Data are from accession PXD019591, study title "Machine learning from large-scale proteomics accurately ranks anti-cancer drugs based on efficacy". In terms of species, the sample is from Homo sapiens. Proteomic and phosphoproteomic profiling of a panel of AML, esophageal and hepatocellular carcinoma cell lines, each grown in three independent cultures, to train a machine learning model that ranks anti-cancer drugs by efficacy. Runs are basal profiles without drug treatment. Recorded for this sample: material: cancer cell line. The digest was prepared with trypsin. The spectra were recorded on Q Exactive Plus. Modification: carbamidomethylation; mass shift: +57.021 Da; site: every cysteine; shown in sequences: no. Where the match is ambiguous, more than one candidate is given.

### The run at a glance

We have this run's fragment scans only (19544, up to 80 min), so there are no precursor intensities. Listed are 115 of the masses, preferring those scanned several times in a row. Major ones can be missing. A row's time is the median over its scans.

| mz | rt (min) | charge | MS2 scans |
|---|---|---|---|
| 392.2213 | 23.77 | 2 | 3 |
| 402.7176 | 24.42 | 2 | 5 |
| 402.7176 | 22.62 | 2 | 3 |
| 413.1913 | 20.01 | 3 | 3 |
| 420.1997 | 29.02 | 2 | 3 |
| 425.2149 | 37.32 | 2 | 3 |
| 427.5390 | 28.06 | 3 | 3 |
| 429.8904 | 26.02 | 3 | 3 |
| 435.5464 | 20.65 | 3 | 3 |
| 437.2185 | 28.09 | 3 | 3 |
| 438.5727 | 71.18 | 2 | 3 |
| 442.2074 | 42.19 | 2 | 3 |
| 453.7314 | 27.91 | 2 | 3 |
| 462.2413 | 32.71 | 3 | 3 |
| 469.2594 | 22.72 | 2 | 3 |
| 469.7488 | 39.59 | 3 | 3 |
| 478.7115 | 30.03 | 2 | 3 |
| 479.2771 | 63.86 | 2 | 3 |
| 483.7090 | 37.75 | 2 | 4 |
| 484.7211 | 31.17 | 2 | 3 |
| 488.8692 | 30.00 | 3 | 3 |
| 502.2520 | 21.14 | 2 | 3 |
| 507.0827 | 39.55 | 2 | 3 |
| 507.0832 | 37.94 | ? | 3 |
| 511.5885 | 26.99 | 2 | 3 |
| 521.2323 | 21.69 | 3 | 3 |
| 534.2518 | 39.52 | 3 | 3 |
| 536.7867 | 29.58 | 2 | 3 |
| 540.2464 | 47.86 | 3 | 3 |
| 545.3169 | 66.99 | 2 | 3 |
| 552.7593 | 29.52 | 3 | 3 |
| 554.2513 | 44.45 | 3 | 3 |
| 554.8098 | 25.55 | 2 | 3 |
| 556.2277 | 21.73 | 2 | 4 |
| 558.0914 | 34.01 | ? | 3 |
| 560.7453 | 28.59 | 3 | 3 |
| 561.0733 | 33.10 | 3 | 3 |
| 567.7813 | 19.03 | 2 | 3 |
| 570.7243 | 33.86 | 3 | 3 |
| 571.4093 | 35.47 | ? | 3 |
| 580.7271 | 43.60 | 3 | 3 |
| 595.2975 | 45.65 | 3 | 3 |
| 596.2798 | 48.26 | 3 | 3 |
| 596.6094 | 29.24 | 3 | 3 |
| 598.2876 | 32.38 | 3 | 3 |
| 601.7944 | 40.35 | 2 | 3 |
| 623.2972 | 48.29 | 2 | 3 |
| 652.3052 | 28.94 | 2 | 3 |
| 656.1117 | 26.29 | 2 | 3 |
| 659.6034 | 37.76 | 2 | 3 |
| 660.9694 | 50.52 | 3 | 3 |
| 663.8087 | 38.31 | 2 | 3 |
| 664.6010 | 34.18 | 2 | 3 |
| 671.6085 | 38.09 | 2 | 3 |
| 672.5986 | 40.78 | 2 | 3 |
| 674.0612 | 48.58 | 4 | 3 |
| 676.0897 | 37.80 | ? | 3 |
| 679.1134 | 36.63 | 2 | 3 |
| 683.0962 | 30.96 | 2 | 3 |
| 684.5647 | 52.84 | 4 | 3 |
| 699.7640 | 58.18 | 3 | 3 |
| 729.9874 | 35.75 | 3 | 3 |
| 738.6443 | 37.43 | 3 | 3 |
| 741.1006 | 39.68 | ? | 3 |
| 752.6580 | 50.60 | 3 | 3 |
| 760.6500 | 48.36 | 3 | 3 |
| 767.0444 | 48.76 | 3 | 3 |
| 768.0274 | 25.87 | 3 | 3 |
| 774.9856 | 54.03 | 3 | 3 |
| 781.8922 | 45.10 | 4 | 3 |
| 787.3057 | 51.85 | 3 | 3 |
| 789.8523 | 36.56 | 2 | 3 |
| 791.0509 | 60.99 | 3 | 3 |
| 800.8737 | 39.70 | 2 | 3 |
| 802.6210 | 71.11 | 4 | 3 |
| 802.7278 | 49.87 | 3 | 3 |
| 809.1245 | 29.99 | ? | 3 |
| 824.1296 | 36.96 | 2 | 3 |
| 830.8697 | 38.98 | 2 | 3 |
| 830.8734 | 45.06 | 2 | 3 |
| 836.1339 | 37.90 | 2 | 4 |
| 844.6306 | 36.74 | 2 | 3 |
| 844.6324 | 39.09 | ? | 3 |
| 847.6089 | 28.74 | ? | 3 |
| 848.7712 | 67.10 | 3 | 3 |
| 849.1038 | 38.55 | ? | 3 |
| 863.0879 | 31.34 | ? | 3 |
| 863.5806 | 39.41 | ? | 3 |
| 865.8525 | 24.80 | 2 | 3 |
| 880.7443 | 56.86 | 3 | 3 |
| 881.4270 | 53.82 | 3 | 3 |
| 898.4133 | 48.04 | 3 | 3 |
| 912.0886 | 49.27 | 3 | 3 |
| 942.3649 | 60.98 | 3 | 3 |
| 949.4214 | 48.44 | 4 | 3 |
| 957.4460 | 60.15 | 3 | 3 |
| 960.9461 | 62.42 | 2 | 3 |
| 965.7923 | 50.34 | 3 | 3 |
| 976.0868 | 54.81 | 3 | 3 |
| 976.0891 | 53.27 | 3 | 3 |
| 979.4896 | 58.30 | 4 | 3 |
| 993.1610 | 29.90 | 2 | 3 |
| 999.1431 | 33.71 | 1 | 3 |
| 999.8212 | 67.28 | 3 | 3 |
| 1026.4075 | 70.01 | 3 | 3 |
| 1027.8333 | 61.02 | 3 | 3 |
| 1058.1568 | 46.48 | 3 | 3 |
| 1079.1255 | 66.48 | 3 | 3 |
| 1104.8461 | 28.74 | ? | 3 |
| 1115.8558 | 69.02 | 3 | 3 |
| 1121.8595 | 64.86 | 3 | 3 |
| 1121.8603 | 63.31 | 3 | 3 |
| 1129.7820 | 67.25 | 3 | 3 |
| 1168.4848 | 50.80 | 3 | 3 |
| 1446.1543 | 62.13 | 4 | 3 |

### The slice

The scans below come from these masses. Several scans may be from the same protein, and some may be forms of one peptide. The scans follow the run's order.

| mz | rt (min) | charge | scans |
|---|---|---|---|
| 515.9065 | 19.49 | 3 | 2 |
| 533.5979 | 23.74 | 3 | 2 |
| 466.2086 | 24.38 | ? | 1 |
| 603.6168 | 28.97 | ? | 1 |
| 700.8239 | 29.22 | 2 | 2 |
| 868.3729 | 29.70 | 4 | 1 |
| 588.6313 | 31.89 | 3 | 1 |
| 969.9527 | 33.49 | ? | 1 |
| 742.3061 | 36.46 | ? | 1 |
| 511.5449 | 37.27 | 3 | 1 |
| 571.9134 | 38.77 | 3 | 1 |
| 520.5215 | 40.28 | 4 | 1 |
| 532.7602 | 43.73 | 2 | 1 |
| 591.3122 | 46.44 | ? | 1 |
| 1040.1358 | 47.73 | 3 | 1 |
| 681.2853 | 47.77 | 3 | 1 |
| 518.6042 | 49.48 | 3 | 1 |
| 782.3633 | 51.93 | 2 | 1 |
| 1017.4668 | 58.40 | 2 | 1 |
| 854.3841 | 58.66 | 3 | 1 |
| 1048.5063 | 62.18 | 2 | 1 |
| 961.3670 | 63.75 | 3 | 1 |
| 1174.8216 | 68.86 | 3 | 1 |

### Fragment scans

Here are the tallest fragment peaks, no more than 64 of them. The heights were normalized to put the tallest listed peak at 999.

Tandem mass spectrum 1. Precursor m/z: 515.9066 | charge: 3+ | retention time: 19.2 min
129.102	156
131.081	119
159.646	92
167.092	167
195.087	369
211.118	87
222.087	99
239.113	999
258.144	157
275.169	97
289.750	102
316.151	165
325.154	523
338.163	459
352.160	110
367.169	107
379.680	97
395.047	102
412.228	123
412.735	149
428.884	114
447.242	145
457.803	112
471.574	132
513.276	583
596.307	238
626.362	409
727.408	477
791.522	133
First choice: THSAGTS[Phospho]PTITHQK
P(correct): 90%
Other possibilities: THS[Phospho]AGTSPTITHQK (prob. 5%)
The peaks do not settle the modification site.
Peak annotations (top candidate):
129.10: y1-H2O+
211.12: a2+
239.11: b2+
258.14: y2-NH3+
275.17: y2+
367.17: internal THQ
412.23: y3+
412.74: y7++
447.24: y8-H3PO4++
513.28: y4+
626.36: y5+
727.41: y6+

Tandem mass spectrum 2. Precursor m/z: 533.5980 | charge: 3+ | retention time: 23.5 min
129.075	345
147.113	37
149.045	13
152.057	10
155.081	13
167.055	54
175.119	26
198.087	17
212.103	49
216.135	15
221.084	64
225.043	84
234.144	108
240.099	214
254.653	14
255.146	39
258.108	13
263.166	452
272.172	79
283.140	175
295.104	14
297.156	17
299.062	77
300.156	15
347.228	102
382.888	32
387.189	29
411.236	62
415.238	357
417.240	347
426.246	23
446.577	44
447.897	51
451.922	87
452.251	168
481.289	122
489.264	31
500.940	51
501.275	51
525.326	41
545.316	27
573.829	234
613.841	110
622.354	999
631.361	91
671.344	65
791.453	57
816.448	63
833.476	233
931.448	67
First choice: [Acetyl]-SQPGQKPAAS[Phospho]PRPR
P(correct): 99%
Other possibilities: -
Peak annotations:
155.08: internal PG
175.12: y1+
240.10: b2-H2O+
254.65: y4-NH3++
255.15: y2-NH3+
258.11: b2+
263.17: y4++
272.17: y2+
283.14: internal QPG
411.24: internal PGQK
417.24: y8-H3PO4++
447.90: y12+++
481.29: y9-H3PO4++
500.94: precursor-H3PO4+++
501.28: precursor-H3PO4+++ isotope
525.33: y4+
545.32: y10-H3PO4++
573.83: y11-H3PO4++
622.35: y12-H3PO4++
671.34: y12++
833.48: y8-H3PO4+
931.45: y8+

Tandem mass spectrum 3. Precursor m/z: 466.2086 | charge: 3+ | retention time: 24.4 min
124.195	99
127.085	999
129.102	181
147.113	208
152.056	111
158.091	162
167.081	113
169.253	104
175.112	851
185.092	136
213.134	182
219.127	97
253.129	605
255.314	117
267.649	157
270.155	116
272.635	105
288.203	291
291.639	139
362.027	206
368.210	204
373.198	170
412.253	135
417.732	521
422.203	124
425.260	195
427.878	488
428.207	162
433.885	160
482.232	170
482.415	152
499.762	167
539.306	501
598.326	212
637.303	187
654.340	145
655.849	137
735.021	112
First choice: RS[Phospho]FNGTDNHIR
P(correct): 95%
Other possibilities: -
Peak annotations:
158.09: y1-NH3+
213.13: y3++
270.16: y4++
272.64: b5-H3PO4++
288.20: y2+
373.20: b3-H3PO4+
425.26: y3+
539.31: y4+
637.30: y5-NH3+
654.34: y5+

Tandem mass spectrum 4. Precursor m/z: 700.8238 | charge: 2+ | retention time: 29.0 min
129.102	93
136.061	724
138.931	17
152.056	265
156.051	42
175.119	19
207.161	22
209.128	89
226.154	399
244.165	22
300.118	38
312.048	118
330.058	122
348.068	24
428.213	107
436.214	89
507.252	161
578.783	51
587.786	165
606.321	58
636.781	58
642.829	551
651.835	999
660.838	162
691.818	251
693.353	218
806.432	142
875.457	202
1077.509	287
First choice: KPSDS[Phospho]LSVASSSR
P(correct): 99%
Other possibilities: -
Peak annotations:
175.12: y1+
209.13: b2-NH3+
226.15: b2+
300.12: internal PSD
428.21: b4+
436.21: y4+
507.25: y5+
587.79: y12-H3PO4++
606.32: y6+
636.78: y12++
651.84: precursor-H3PO4++
691.82: precursor-H2O++
693.35: y7+
806.43: y8+
875.46: y9-H3PO4+
1077.51: y11-H3PO4+

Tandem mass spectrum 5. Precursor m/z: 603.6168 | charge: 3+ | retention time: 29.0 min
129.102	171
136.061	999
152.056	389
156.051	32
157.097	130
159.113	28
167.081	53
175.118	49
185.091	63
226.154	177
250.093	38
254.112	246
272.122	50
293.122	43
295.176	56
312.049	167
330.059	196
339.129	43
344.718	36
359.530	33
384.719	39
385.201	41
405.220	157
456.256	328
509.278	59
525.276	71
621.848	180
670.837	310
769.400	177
First choice: SPSVPKS[Phospho]PTPKS[Phospho]PPSR
P(correct): 45%
Other possibilities: SPSVPKS[Phospho]PT[Phospho]PKSPPSR (prob. 20%); SPSVPKSPT[Phospho]PKS[Phospho]PPSR (prob. 20%)
The peaks do not settle the modification site.
Peak annotations (top candidate):
157.10: a2+
167.08: b2-H2O+
175.12: y1+
185.09: b2+
254.11: b3-H2O+
272.12: b3+
456.26: y4+
525.28: y5-H3PO4+
670.84: y12-H3PO4++

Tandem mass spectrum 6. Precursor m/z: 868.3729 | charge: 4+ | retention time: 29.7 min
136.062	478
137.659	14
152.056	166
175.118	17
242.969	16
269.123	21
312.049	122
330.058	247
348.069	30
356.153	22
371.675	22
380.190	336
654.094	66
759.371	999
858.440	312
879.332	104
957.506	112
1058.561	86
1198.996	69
First choice: SSSQRS[Phospho]PS[Phospho]PGPNHTSNSSNASNATVVPQNSSAR
P(correct): 15%
Other possibilities: S[Phospho]SSQRSPS[Phospho]PGPNHTSNSSNASNATVVPQNSSAR (prob. 5%); S[Phospho]SSQRS[Phospho]PSPGPNHTSNSSNASNATVVPQNSSAR (prob. 5%)
The peaks do not settle the modification site.
Peak annotations (top candidate):
175.12: y1+
269.12: internal GPN
371.68: y7-NH3++
380.19: y7++
759.37: y7+
858.44: y8+
879.33: b8-H3PO4+
957.51: y9+
1058.56: y10+

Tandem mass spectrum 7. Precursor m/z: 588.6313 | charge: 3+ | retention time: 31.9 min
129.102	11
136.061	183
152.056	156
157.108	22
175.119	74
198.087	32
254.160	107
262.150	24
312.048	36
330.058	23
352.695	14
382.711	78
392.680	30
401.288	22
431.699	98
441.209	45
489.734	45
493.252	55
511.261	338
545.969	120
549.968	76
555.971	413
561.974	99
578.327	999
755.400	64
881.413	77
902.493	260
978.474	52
First choice: RPTSS[Phospho]PRPTSSELLR
P(correct): 90%
Other possibilities: -
Peak annotations:
157.11: y1-H2O+
175.12: y1+
254.16: b2+
382.71: b7-H3PO4++
401.29: y3+
431.70: b7++
511.26: b5-H3PO4+
555.97: precursor-H3PO4+++
578.33: y10++
755.40: y14-H3PO4++
902.49: y8+

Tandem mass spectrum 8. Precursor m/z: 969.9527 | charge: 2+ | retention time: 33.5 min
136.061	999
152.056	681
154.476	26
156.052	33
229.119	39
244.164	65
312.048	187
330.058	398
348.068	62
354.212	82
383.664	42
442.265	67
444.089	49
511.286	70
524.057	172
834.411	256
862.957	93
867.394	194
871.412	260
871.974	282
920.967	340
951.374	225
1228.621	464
First choice: [Acetyl]-ATSPQKS[Phospho]PSVPKS[Phospho]PTPK
P(correct): 60%
Other possibilities: [Acetyl]-ATS[Phospho]PQKSPSVPKS[Phospho]PTPK (prob. 15%); [Acetyl]-ATSPQKSPS[Phospho]VPKS[Phospho]PTPK (prob. 5%)
The peaks do not settle the modification site.
Peak annotations (top candidate):
244.16: y2+
442.27: y4+
511.29: y5-H3PO4+
834.41: y7+
920.97: precursor-H3PO4++

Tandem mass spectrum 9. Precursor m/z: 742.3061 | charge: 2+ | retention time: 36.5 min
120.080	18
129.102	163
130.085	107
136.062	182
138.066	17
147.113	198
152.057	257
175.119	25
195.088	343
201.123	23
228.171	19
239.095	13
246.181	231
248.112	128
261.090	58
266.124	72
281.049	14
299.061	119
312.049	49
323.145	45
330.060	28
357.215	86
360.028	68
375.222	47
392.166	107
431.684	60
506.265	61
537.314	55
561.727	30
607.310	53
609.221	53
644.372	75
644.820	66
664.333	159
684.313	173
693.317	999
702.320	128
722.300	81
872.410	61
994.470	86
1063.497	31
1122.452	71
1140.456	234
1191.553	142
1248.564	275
First choice: HGAGS[Phospho]GCLGTMEVK
P(correct): 99%
Other possibilities: -
Peak annotations:
129.10: y1-H2O+
130.09: y1-NH3+
147.11: y1+
195.09: b2+
228.17: y2-H2O+
246.18: y2+
248.11: b3-H2O+
261.09: internal ME
266.12: b3+
323.15: b4+
357.22: y3-H2O+
375.22: y3+
392.17: b5-H3PO4+
506.27: y4+
607.31: y5+
609.22: b7-H3PO4+
664.33: y6+
693.32: precursor-H3PO4++
722.30: b8-H3PO4+
994.47: y9+
1063.50: y10-H3PO4+
1140.46: b12-H3PO4+
1191.55: y12-H3PO4+
1248.56: y13-H3PO4+

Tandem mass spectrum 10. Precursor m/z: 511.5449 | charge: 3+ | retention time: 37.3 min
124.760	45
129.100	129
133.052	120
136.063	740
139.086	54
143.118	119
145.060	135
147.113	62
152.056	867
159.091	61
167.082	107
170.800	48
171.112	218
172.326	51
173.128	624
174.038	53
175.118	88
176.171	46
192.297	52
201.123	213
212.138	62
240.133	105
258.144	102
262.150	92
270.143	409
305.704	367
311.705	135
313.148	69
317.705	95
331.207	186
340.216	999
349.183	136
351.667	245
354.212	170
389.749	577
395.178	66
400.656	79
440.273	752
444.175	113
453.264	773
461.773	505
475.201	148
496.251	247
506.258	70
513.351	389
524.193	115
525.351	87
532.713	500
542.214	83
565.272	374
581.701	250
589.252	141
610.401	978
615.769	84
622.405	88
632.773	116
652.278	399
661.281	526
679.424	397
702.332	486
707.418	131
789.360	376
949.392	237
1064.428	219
First choice: LGSLDCSHS[Phospho]FSSR
P(correct): 99%
Other possibilities: -
Peak annotations:
143.12: a2+
171.11: b2+
175.12: y1+
240.13: b3-H2O+
258.14: b3+
262.15: y2+
349.18: y3+
351.67: y6-H3PO4++
400.66: y6++
444.18: y7++
475.20: y8-H3PO4++
496.25: y4+
524.19: y8++
532.71: y9-H3PO4++
565.27: y5-H3PO4+
581.70: y9++
589.25: y10-H3PO4++
632.77: y11-H3PO4++
661.28: y12-H3PO4++
702.33: y6-H3PO4+
789.36: y7-H3PO4+
949.39: y8-H3PO4+
1064.43: y9-H3PO4+

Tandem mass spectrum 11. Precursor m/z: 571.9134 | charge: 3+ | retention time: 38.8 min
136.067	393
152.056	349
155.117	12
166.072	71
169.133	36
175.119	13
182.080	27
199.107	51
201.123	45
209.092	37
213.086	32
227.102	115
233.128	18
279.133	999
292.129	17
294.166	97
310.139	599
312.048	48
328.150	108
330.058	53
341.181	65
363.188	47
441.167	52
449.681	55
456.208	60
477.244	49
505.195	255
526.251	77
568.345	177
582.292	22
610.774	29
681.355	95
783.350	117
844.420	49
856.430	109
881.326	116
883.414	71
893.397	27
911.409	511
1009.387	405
First choice: RHS[Phospho]YAGEQPETVPY
P(correct): 99%
Other possibilities: -
Peak annotations:
182.08: y1+
199.11: internal PE-CO
201.12: internal TV
209.09: internal PE-H2O
227.10: internal PE
279.13: y2+
292.13: internal YAG
294.17: b2+
310.14: internal PET-H2O
328.15: internal PET
363.19: b3-H3PO4+
441.17: b7++
456.21: b8-H3PO4++
505.20: b8++
526.25: b4-H3PO4+
783.35: b7-H3PO4+
881.33: b7+
911.41: b8-H3PO4+
1009.39: b8+

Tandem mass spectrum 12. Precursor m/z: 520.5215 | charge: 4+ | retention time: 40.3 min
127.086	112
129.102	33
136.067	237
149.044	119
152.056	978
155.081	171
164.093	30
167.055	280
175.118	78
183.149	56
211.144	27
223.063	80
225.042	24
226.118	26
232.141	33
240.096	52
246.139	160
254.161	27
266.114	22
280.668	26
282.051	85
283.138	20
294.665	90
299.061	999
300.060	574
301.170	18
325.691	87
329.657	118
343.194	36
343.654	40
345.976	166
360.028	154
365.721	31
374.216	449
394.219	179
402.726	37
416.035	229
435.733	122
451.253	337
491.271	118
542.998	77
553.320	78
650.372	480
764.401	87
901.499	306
First choice: PRAS[Phospho]PPPQGPLPGPPGALHR
P(correct): 99%
Other possibilities: -
Peak annotations:
175.12: y1+
226.12: internal PGA
246.14: b5-H3PO4++
254.16: b2+
283.14: internal PQG
294.67: b6-H3PO4++
301.17: y9+++
325.69: y6++
343.19: b7-H3PO4++
343.65: b6++
374.22: y7++
394.22: b4-H3PO4+
402.73: y8++
435.73: b9-H3PO4++
451.25: y9++
491.27: b5-H3PO4+
553.32: y5+
650.37: y6+
901.50: y9+

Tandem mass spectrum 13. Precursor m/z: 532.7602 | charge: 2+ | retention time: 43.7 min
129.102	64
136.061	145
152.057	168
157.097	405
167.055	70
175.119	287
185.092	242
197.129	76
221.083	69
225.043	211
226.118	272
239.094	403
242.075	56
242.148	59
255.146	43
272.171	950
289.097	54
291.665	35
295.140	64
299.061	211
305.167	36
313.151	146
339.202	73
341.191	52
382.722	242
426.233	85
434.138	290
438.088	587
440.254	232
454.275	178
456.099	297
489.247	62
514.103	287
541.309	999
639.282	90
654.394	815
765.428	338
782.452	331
First choice: SPQLSLS[Phospho]PR
P(correct): 98%
Other possibilities: -
Peak annotations:
157.10: a2+
175.12: y1+
185.09: b2+
226.12: internal PQ
242.15: internal QL
255.15: y2-NH3+
272.17: y2+
295.14: b3-H2O+
313.15: b3+
339.20: internal PQL
341.19: y3-H3PO4+
426.23: b4+
440.25: y8-H3PO4++
454.28: y4-H3PO4+
489.25: y8++
541.31: y5-H3PO4+
639.28: y5+
654.39: y6-H3PO4+
782.45: y7-H3PO4+

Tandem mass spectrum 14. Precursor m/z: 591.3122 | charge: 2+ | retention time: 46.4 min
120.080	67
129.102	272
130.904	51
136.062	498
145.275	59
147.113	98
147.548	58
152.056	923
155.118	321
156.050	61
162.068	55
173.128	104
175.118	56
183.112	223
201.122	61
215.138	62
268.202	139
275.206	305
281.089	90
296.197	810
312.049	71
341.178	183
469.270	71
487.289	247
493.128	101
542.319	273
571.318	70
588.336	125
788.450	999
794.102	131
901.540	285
First choice: S[Phospho]LLSLTPDKK
P(correct): 99%
Other possibilities: -
Peak annotations:
129.10: y1-H2O+
147.11: y1+
173.13: internal LS-CO
183.11: b2-H3PO4+
201.12: internal LS
215.14: internal LT
275.21: y2+
281.09: b2+
296.20: b3-H3PO4+
469.27: y4-H2O+
487.29: y4+
542.32: precursor-H3PO4++
588.34: y5+
788.45: y7+
901.54: y8+

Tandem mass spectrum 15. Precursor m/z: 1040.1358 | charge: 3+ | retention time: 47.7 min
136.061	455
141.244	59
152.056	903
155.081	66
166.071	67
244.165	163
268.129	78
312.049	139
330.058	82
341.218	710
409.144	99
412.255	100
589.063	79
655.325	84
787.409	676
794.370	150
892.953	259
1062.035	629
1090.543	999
First choice: QNS[Phospho]DPTSEGPGPSPNPPAWVRPDNEAPPK
P(correct): 40%
Other possibilities: QNSDPT[Phospho]SEGPGPSPNPPAWVRPDNEAPPK (prob. 30%); QNSDPTS[Phospho]EGPGPSPNPPAWVRPDNEAPPK (prob. 20%)
The peaks do not settle the modification site.
Peak annotations (top candidate):
155.08: internal GP
244.17: y2+
341.22: y3+
412.26: y4+
787.41: y14++
892.95: y16++
1062.04: y20++
1090.54: y21++

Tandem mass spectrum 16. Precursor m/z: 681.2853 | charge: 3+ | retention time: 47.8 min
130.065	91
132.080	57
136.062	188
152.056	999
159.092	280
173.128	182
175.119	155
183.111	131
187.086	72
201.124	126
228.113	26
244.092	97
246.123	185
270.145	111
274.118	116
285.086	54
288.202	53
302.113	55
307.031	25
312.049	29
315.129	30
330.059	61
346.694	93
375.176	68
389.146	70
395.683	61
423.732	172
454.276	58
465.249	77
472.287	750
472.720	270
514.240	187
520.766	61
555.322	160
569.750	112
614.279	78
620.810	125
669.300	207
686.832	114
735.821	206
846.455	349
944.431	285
First choice: LSSWDQAET[Phospho]PGHT[Phospho]PSLR
P(correct): 95%
Other possibilities: -
Peak annotations:
159.09: imm W
173.13: a2+
175.12: y1+
183.11: b2-H2O+
201.12: b2+
244.09: internal DQ
246.12: internal SW-CO
270.15: b3-H2O+
274.12: internal SW
288.20: y2+
302.11: internal WD
315.13: internal DQA
346.69: y6-H3PO4++
389.15: internal SWD
395.68: y6++
423.73: y8-H3PO4++
454.28: y4-H2O+
472.29: y4+
472.72: y8++
514.24: y9-H3PO4++
555.32: y5-H3PO4+
614.28: y11-H3PO4++
735.82: y13-H3PO4++
846.46: y8-H3PO4+
944.43: y8+

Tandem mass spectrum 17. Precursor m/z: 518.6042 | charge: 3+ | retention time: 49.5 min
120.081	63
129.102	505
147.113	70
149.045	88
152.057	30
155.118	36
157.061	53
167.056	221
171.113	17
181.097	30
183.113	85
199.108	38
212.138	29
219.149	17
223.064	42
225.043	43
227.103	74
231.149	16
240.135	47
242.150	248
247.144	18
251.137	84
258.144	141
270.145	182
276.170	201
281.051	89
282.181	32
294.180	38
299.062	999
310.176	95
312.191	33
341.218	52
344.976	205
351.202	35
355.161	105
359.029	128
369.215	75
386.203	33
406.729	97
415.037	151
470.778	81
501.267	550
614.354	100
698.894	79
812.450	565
First choice: SS[Phospho]LVFKPTLPEQK
P(correct): 65%
Other possibilities: S[Phospho]SLVFKPTLPEQK (prob. 35%)
The peaks do not settle the modification site.
Peak annotations (top candidate):
120.08: imm F
129.10: y1-H2O+
147.11: y1+
157.06: b2-H3PO4+
251.14: y4++
258.14: y2-NH3+
270.15: b3-H3PO4+
294.18: internal PTL-H2O
312.19: internal PTL
355.16: internal PEQ
369.22: b4-H3PO4+
386.20: y3-H2O+
406.73: y7++
470.78: y8++
501.27: y4+
614.35: y5+
812.45: y7+

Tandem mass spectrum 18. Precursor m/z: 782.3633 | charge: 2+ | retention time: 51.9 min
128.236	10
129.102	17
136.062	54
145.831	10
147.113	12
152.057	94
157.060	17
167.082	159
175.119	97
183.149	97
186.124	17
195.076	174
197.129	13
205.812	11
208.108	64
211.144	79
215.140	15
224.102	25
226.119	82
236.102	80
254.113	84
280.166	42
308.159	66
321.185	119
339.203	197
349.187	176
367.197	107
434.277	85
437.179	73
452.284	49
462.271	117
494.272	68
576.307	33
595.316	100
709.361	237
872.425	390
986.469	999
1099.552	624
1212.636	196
First choice: SS[Phospho]PLLNYNTGVYR
P(correct): 75%
Other possibilities: S[Phospho]SPLLNYNTGVYR (prob. 20%)
The peaks do not settle the modification site.
Peak annotations (top candidate):
157.06: b2-H3PO4+
175.12: y1+
183.15: internal PL-CO
211.14: internal PL
254.11: b3-H3PO4+
367.20: b4-H3PO4+
494.27: y4+
595.32: y5+
709.36: y6+
872.43: y7+
986.47: y8+
1099.55: y9+
1212.64: y10+

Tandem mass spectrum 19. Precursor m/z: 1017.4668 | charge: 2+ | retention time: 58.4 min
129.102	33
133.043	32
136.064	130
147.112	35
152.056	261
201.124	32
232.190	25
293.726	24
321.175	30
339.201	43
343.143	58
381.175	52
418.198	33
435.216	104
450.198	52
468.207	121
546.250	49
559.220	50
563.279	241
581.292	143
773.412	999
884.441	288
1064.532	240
First choice: LSCS[Phospho]ELSLYQPLQNSSK
P(correct): 50%
Other possibilities: LSCSELS[Phospho]LYQPLQNSSK (prob. 25%); LS[Phospho]CSELSLYQPLQNSSK (prob. 20%)
The peaks do not settle the modification site.
Peak annotations (top candidate):
129.10: y1-H2O+
133.04: imm C(cam)
147.11: y1+
201.12: b2+
321.18: y3+
339.20: internal QPL
343.14: b3-H2O+
435.22: y4+
546.25: y5-NH3+
559.22: b5-H3PO4+
563.28: y5+
773.41: y7+
884.44: y8-NH3+
1064.53: y9+

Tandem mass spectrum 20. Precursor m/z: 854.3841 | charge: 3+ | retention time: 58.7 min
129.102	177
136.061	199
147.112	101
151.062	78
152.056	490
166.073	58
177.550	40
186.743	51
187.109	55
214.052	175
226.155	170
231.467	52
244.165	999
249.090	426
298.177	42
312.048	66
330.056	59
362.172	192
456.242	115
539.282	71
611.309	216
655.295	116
First choice: TM[Oxidation]IIS[Phospho]PERLDPFADGGKT[Phospho]PDPK
P(correct): 90%
Other possibilities: -
Peak annotations:
129.10: y1-H2O+
147.11: y1+
226.16: y2-H2O+
244.17: y2+
249.09: b2+
298.18: b3-CH4SO+
362.17: b3+
456.24: y4+
539.28: y5-H3PO4+
611.31: internal PERLD
655.30: y12++

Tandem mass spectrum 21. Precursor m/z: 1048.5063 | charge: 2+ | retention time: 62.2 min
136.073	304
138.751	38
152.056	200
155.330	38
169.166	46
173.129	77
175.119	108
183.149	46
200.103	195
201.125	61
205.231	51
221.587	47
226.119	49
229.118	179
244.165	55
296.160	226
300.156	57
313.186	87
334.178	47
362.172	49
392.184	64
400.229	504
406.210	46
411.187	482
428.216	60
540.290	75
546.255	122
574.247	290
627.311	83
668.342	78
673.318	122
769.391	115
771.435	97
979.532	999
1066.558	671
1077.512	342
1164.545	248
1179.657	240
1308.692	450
First choice: QALDYVELSPLTQAS[Phospho]PQR
P(correct): 99%
Other possibilities: -
Peak annotations:
136.07: imm Y
173.13: internal LS-CO
175.12: y1+
200.10: b2+
201.13: internal LS
226.12: internal PQ
229.12: internal LD
296.16: b3-NH3+
300.16: internal ALD
313.19: b3+
392.18: internal LDY
400.23: y3+
411.19: b4-NH3+
428.22: b4+
540.29: y5-H3PO4+
574.25: b5-NH3+
668.34: y6-H3PO4+
673.32: b6-NH3+
769.39: y7-H3PO4+
979.53: y9-H3PO4+
1066.56: y10-H3PO4+
1077.51: y9+
1164.55: y10+
1179.66: y11-H3PO4+
1308.69: y12-H3PO4+

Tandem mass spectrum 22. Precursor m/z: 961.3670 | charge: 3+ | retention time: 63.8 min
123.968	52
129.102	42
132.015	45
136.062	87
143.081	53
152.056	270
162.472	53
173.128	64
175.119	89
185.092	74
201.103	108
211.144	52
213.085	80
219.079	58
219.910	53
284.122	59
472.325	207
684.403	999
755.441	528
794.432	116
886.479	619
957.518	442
First choice: SMMGDDEDACS[Phospho]DTEATEAMAPDILAR
P(correct): 35%
Other possibilities: SMMGDDEDACSDTEAT[Phospho]EAMAPDILAR (prob. 20%); SMMGDDEDACSDT[Phospho]EATEAMAPDILAR (prob. 20%); S[Phospho]MMGDDEDACSDTEATEAMAPDILAR (prob. 10%)
The peaks do not settle the modification site.
Peak annotations (top candidate):
175.12: y1+
185.09: internal PD-CO
213.09: internal PD
219.08: b2+
284.12: internal APD
472.33: y4+
684.40: y6+
755.44: y7+
886.48: y8+
957.52: y9+

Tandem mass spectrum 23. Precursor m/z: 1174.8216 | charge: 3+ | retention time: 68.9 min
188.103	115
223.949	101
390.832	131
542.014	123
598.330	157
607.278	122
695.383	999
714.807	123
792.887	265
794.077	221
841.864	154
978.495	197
First choice: DPDS[Phospho]NPYSLLDTSEPEPPVDS[Phospho]EPGEPPPASAR
P(correct): 15%
Other possibilities: DPDSNPYSLLDTS[Phospho]EPEPPVDS[Phospho]EPGEPPPASAR (prob. 15%); DPDSNPYS[Phospho]LLDTSEPEPPVDS[Phospho]EPGEPPPASAR (prob. 15%); DPDSNPYSLLDT[Phospho]SEPEPPVDS[Phospho]EPGEPPPASAR (prob. 5%)
The peaks do not settle the modification site.
Peak annotations (top candidate):
598.33: y6+
695.38: y7+
792.89: y16-H3PO4++
841.86: y16++
978.50: y10+

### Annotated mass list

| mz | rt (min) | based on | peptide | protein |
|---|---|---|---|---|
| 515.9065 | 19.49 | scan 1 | THSAGTS[Phospho]PTITHQK (site uncertain) | IRS1 |
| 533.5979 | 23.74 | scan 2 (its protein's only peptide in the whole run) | [Acetyl]-SQPGQKPAAS[Phospho]PRPR | CAST (rests on one peptide) |
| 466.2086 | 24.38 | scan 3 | RS[Phospho]FNGTDNHIR | FAM83B |
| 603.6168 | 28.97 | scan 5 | SPSVPKS[Phospho]PTPKS[Phospho]PPSR (site uncertain) | PARVA |
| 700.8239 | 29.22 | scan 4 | KPSDS[Phospho]LSVASSSR | FAM83B |
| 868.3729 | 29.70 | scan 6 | SSSQRS[Phospho]PS[Phospho]PGPNHTSNSSNASNATVVPQNSSAR (only a guess) | WAC, if the peptide is right |
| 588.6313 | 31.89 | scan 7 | RPTSS[Phospho]PRPTSSELLR | FAM83B |
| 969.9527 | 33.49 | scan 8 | [Acetyl]-ATSPQKS[Phospho]PSVPKS[Phospho]PTPK (uncertain) | PARVA, if the peptide is right |
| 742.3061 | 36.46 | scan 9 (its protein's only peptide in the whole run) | HGAGS[Phospho]GCLGTMEVK | PARD6B (rests on one peptide) |
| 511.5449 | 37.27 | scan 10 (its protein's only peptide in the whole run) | LGSLDCSHS[Phospho]FSSR | TNRC6A (rests on one peptide) |
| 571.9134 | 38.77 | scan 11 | RHS[Phospho]YAGEQPETVPY | FAM83B |
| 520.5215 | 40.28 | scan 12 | PRAS[Phospho]PPPQGPLPGPPGALHR | OTUD5 |
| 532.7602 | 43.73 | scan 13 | SPQLSLS[Phospho]PR | WIZ |
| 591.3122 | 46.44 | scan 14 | S[Phospho]LLSLTPDKK | FAM83B |
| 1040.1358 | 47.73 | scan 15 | QNS[Phospho]DPTSEGPGPSPNPPAWVRPDNEAPPK (site uncertain) | MINK1 |
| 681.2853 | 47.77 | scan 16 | LSSWDQAET[Phospho]PGHT[Phospho]PSLR | SF3B1 |
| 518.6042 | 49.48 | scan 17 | SS[Phospho]LVFKPTLPEQK (site uncertain) | FAM83B |
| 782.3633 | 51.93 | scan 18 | SS[Phospho]PLLNYNTGVYR (site uncertain) | FAM83B |
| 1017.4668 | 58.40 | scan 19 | LSCS[Phospho]ELSLYQPLQNSSK (site uncertain) | PTPN13 |
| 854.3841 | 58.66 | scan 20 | TM[Oxidation]IIS[Phospho]PERLDPFADGGKT[Phospho]PDPK | SF3B1 |
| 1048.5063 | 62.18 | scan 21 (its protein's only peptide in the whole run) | QALDYVELSPLTQAS[Phospho]PQR | TRIOBP (rests on one peptide) |
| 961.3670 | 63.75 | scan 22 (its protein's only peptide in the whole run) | SMMGDDEDACS[Phospho]DTEATEAMAPDILAR (site uncertain) | PPP1R2 (rests on one peptide) |
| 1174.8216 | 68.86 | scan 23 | DPDS[Phospho]NPYSLLDTSEPEPPVDS[Phospho]EPGEPPPASAR (only a guess) | FXR2, if the peptide is right |

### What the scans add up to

- Scans 3, 4, 7, 11, 14, 17 and 18: 7 peptides of Protein FAM83B (FAM83B, Q5T0W9). These scans cover residues 386-399, 418-430, 465-475, 542-554, 777-786, 911-925 and 975-987 of its 1011 residues.
- Scans 16 and 20: 2 peptides of Splicing factor 3B subunit 1 (SF3B1, O75533). These scans cover residues 125-146 and 215-231 of its 1304 residues.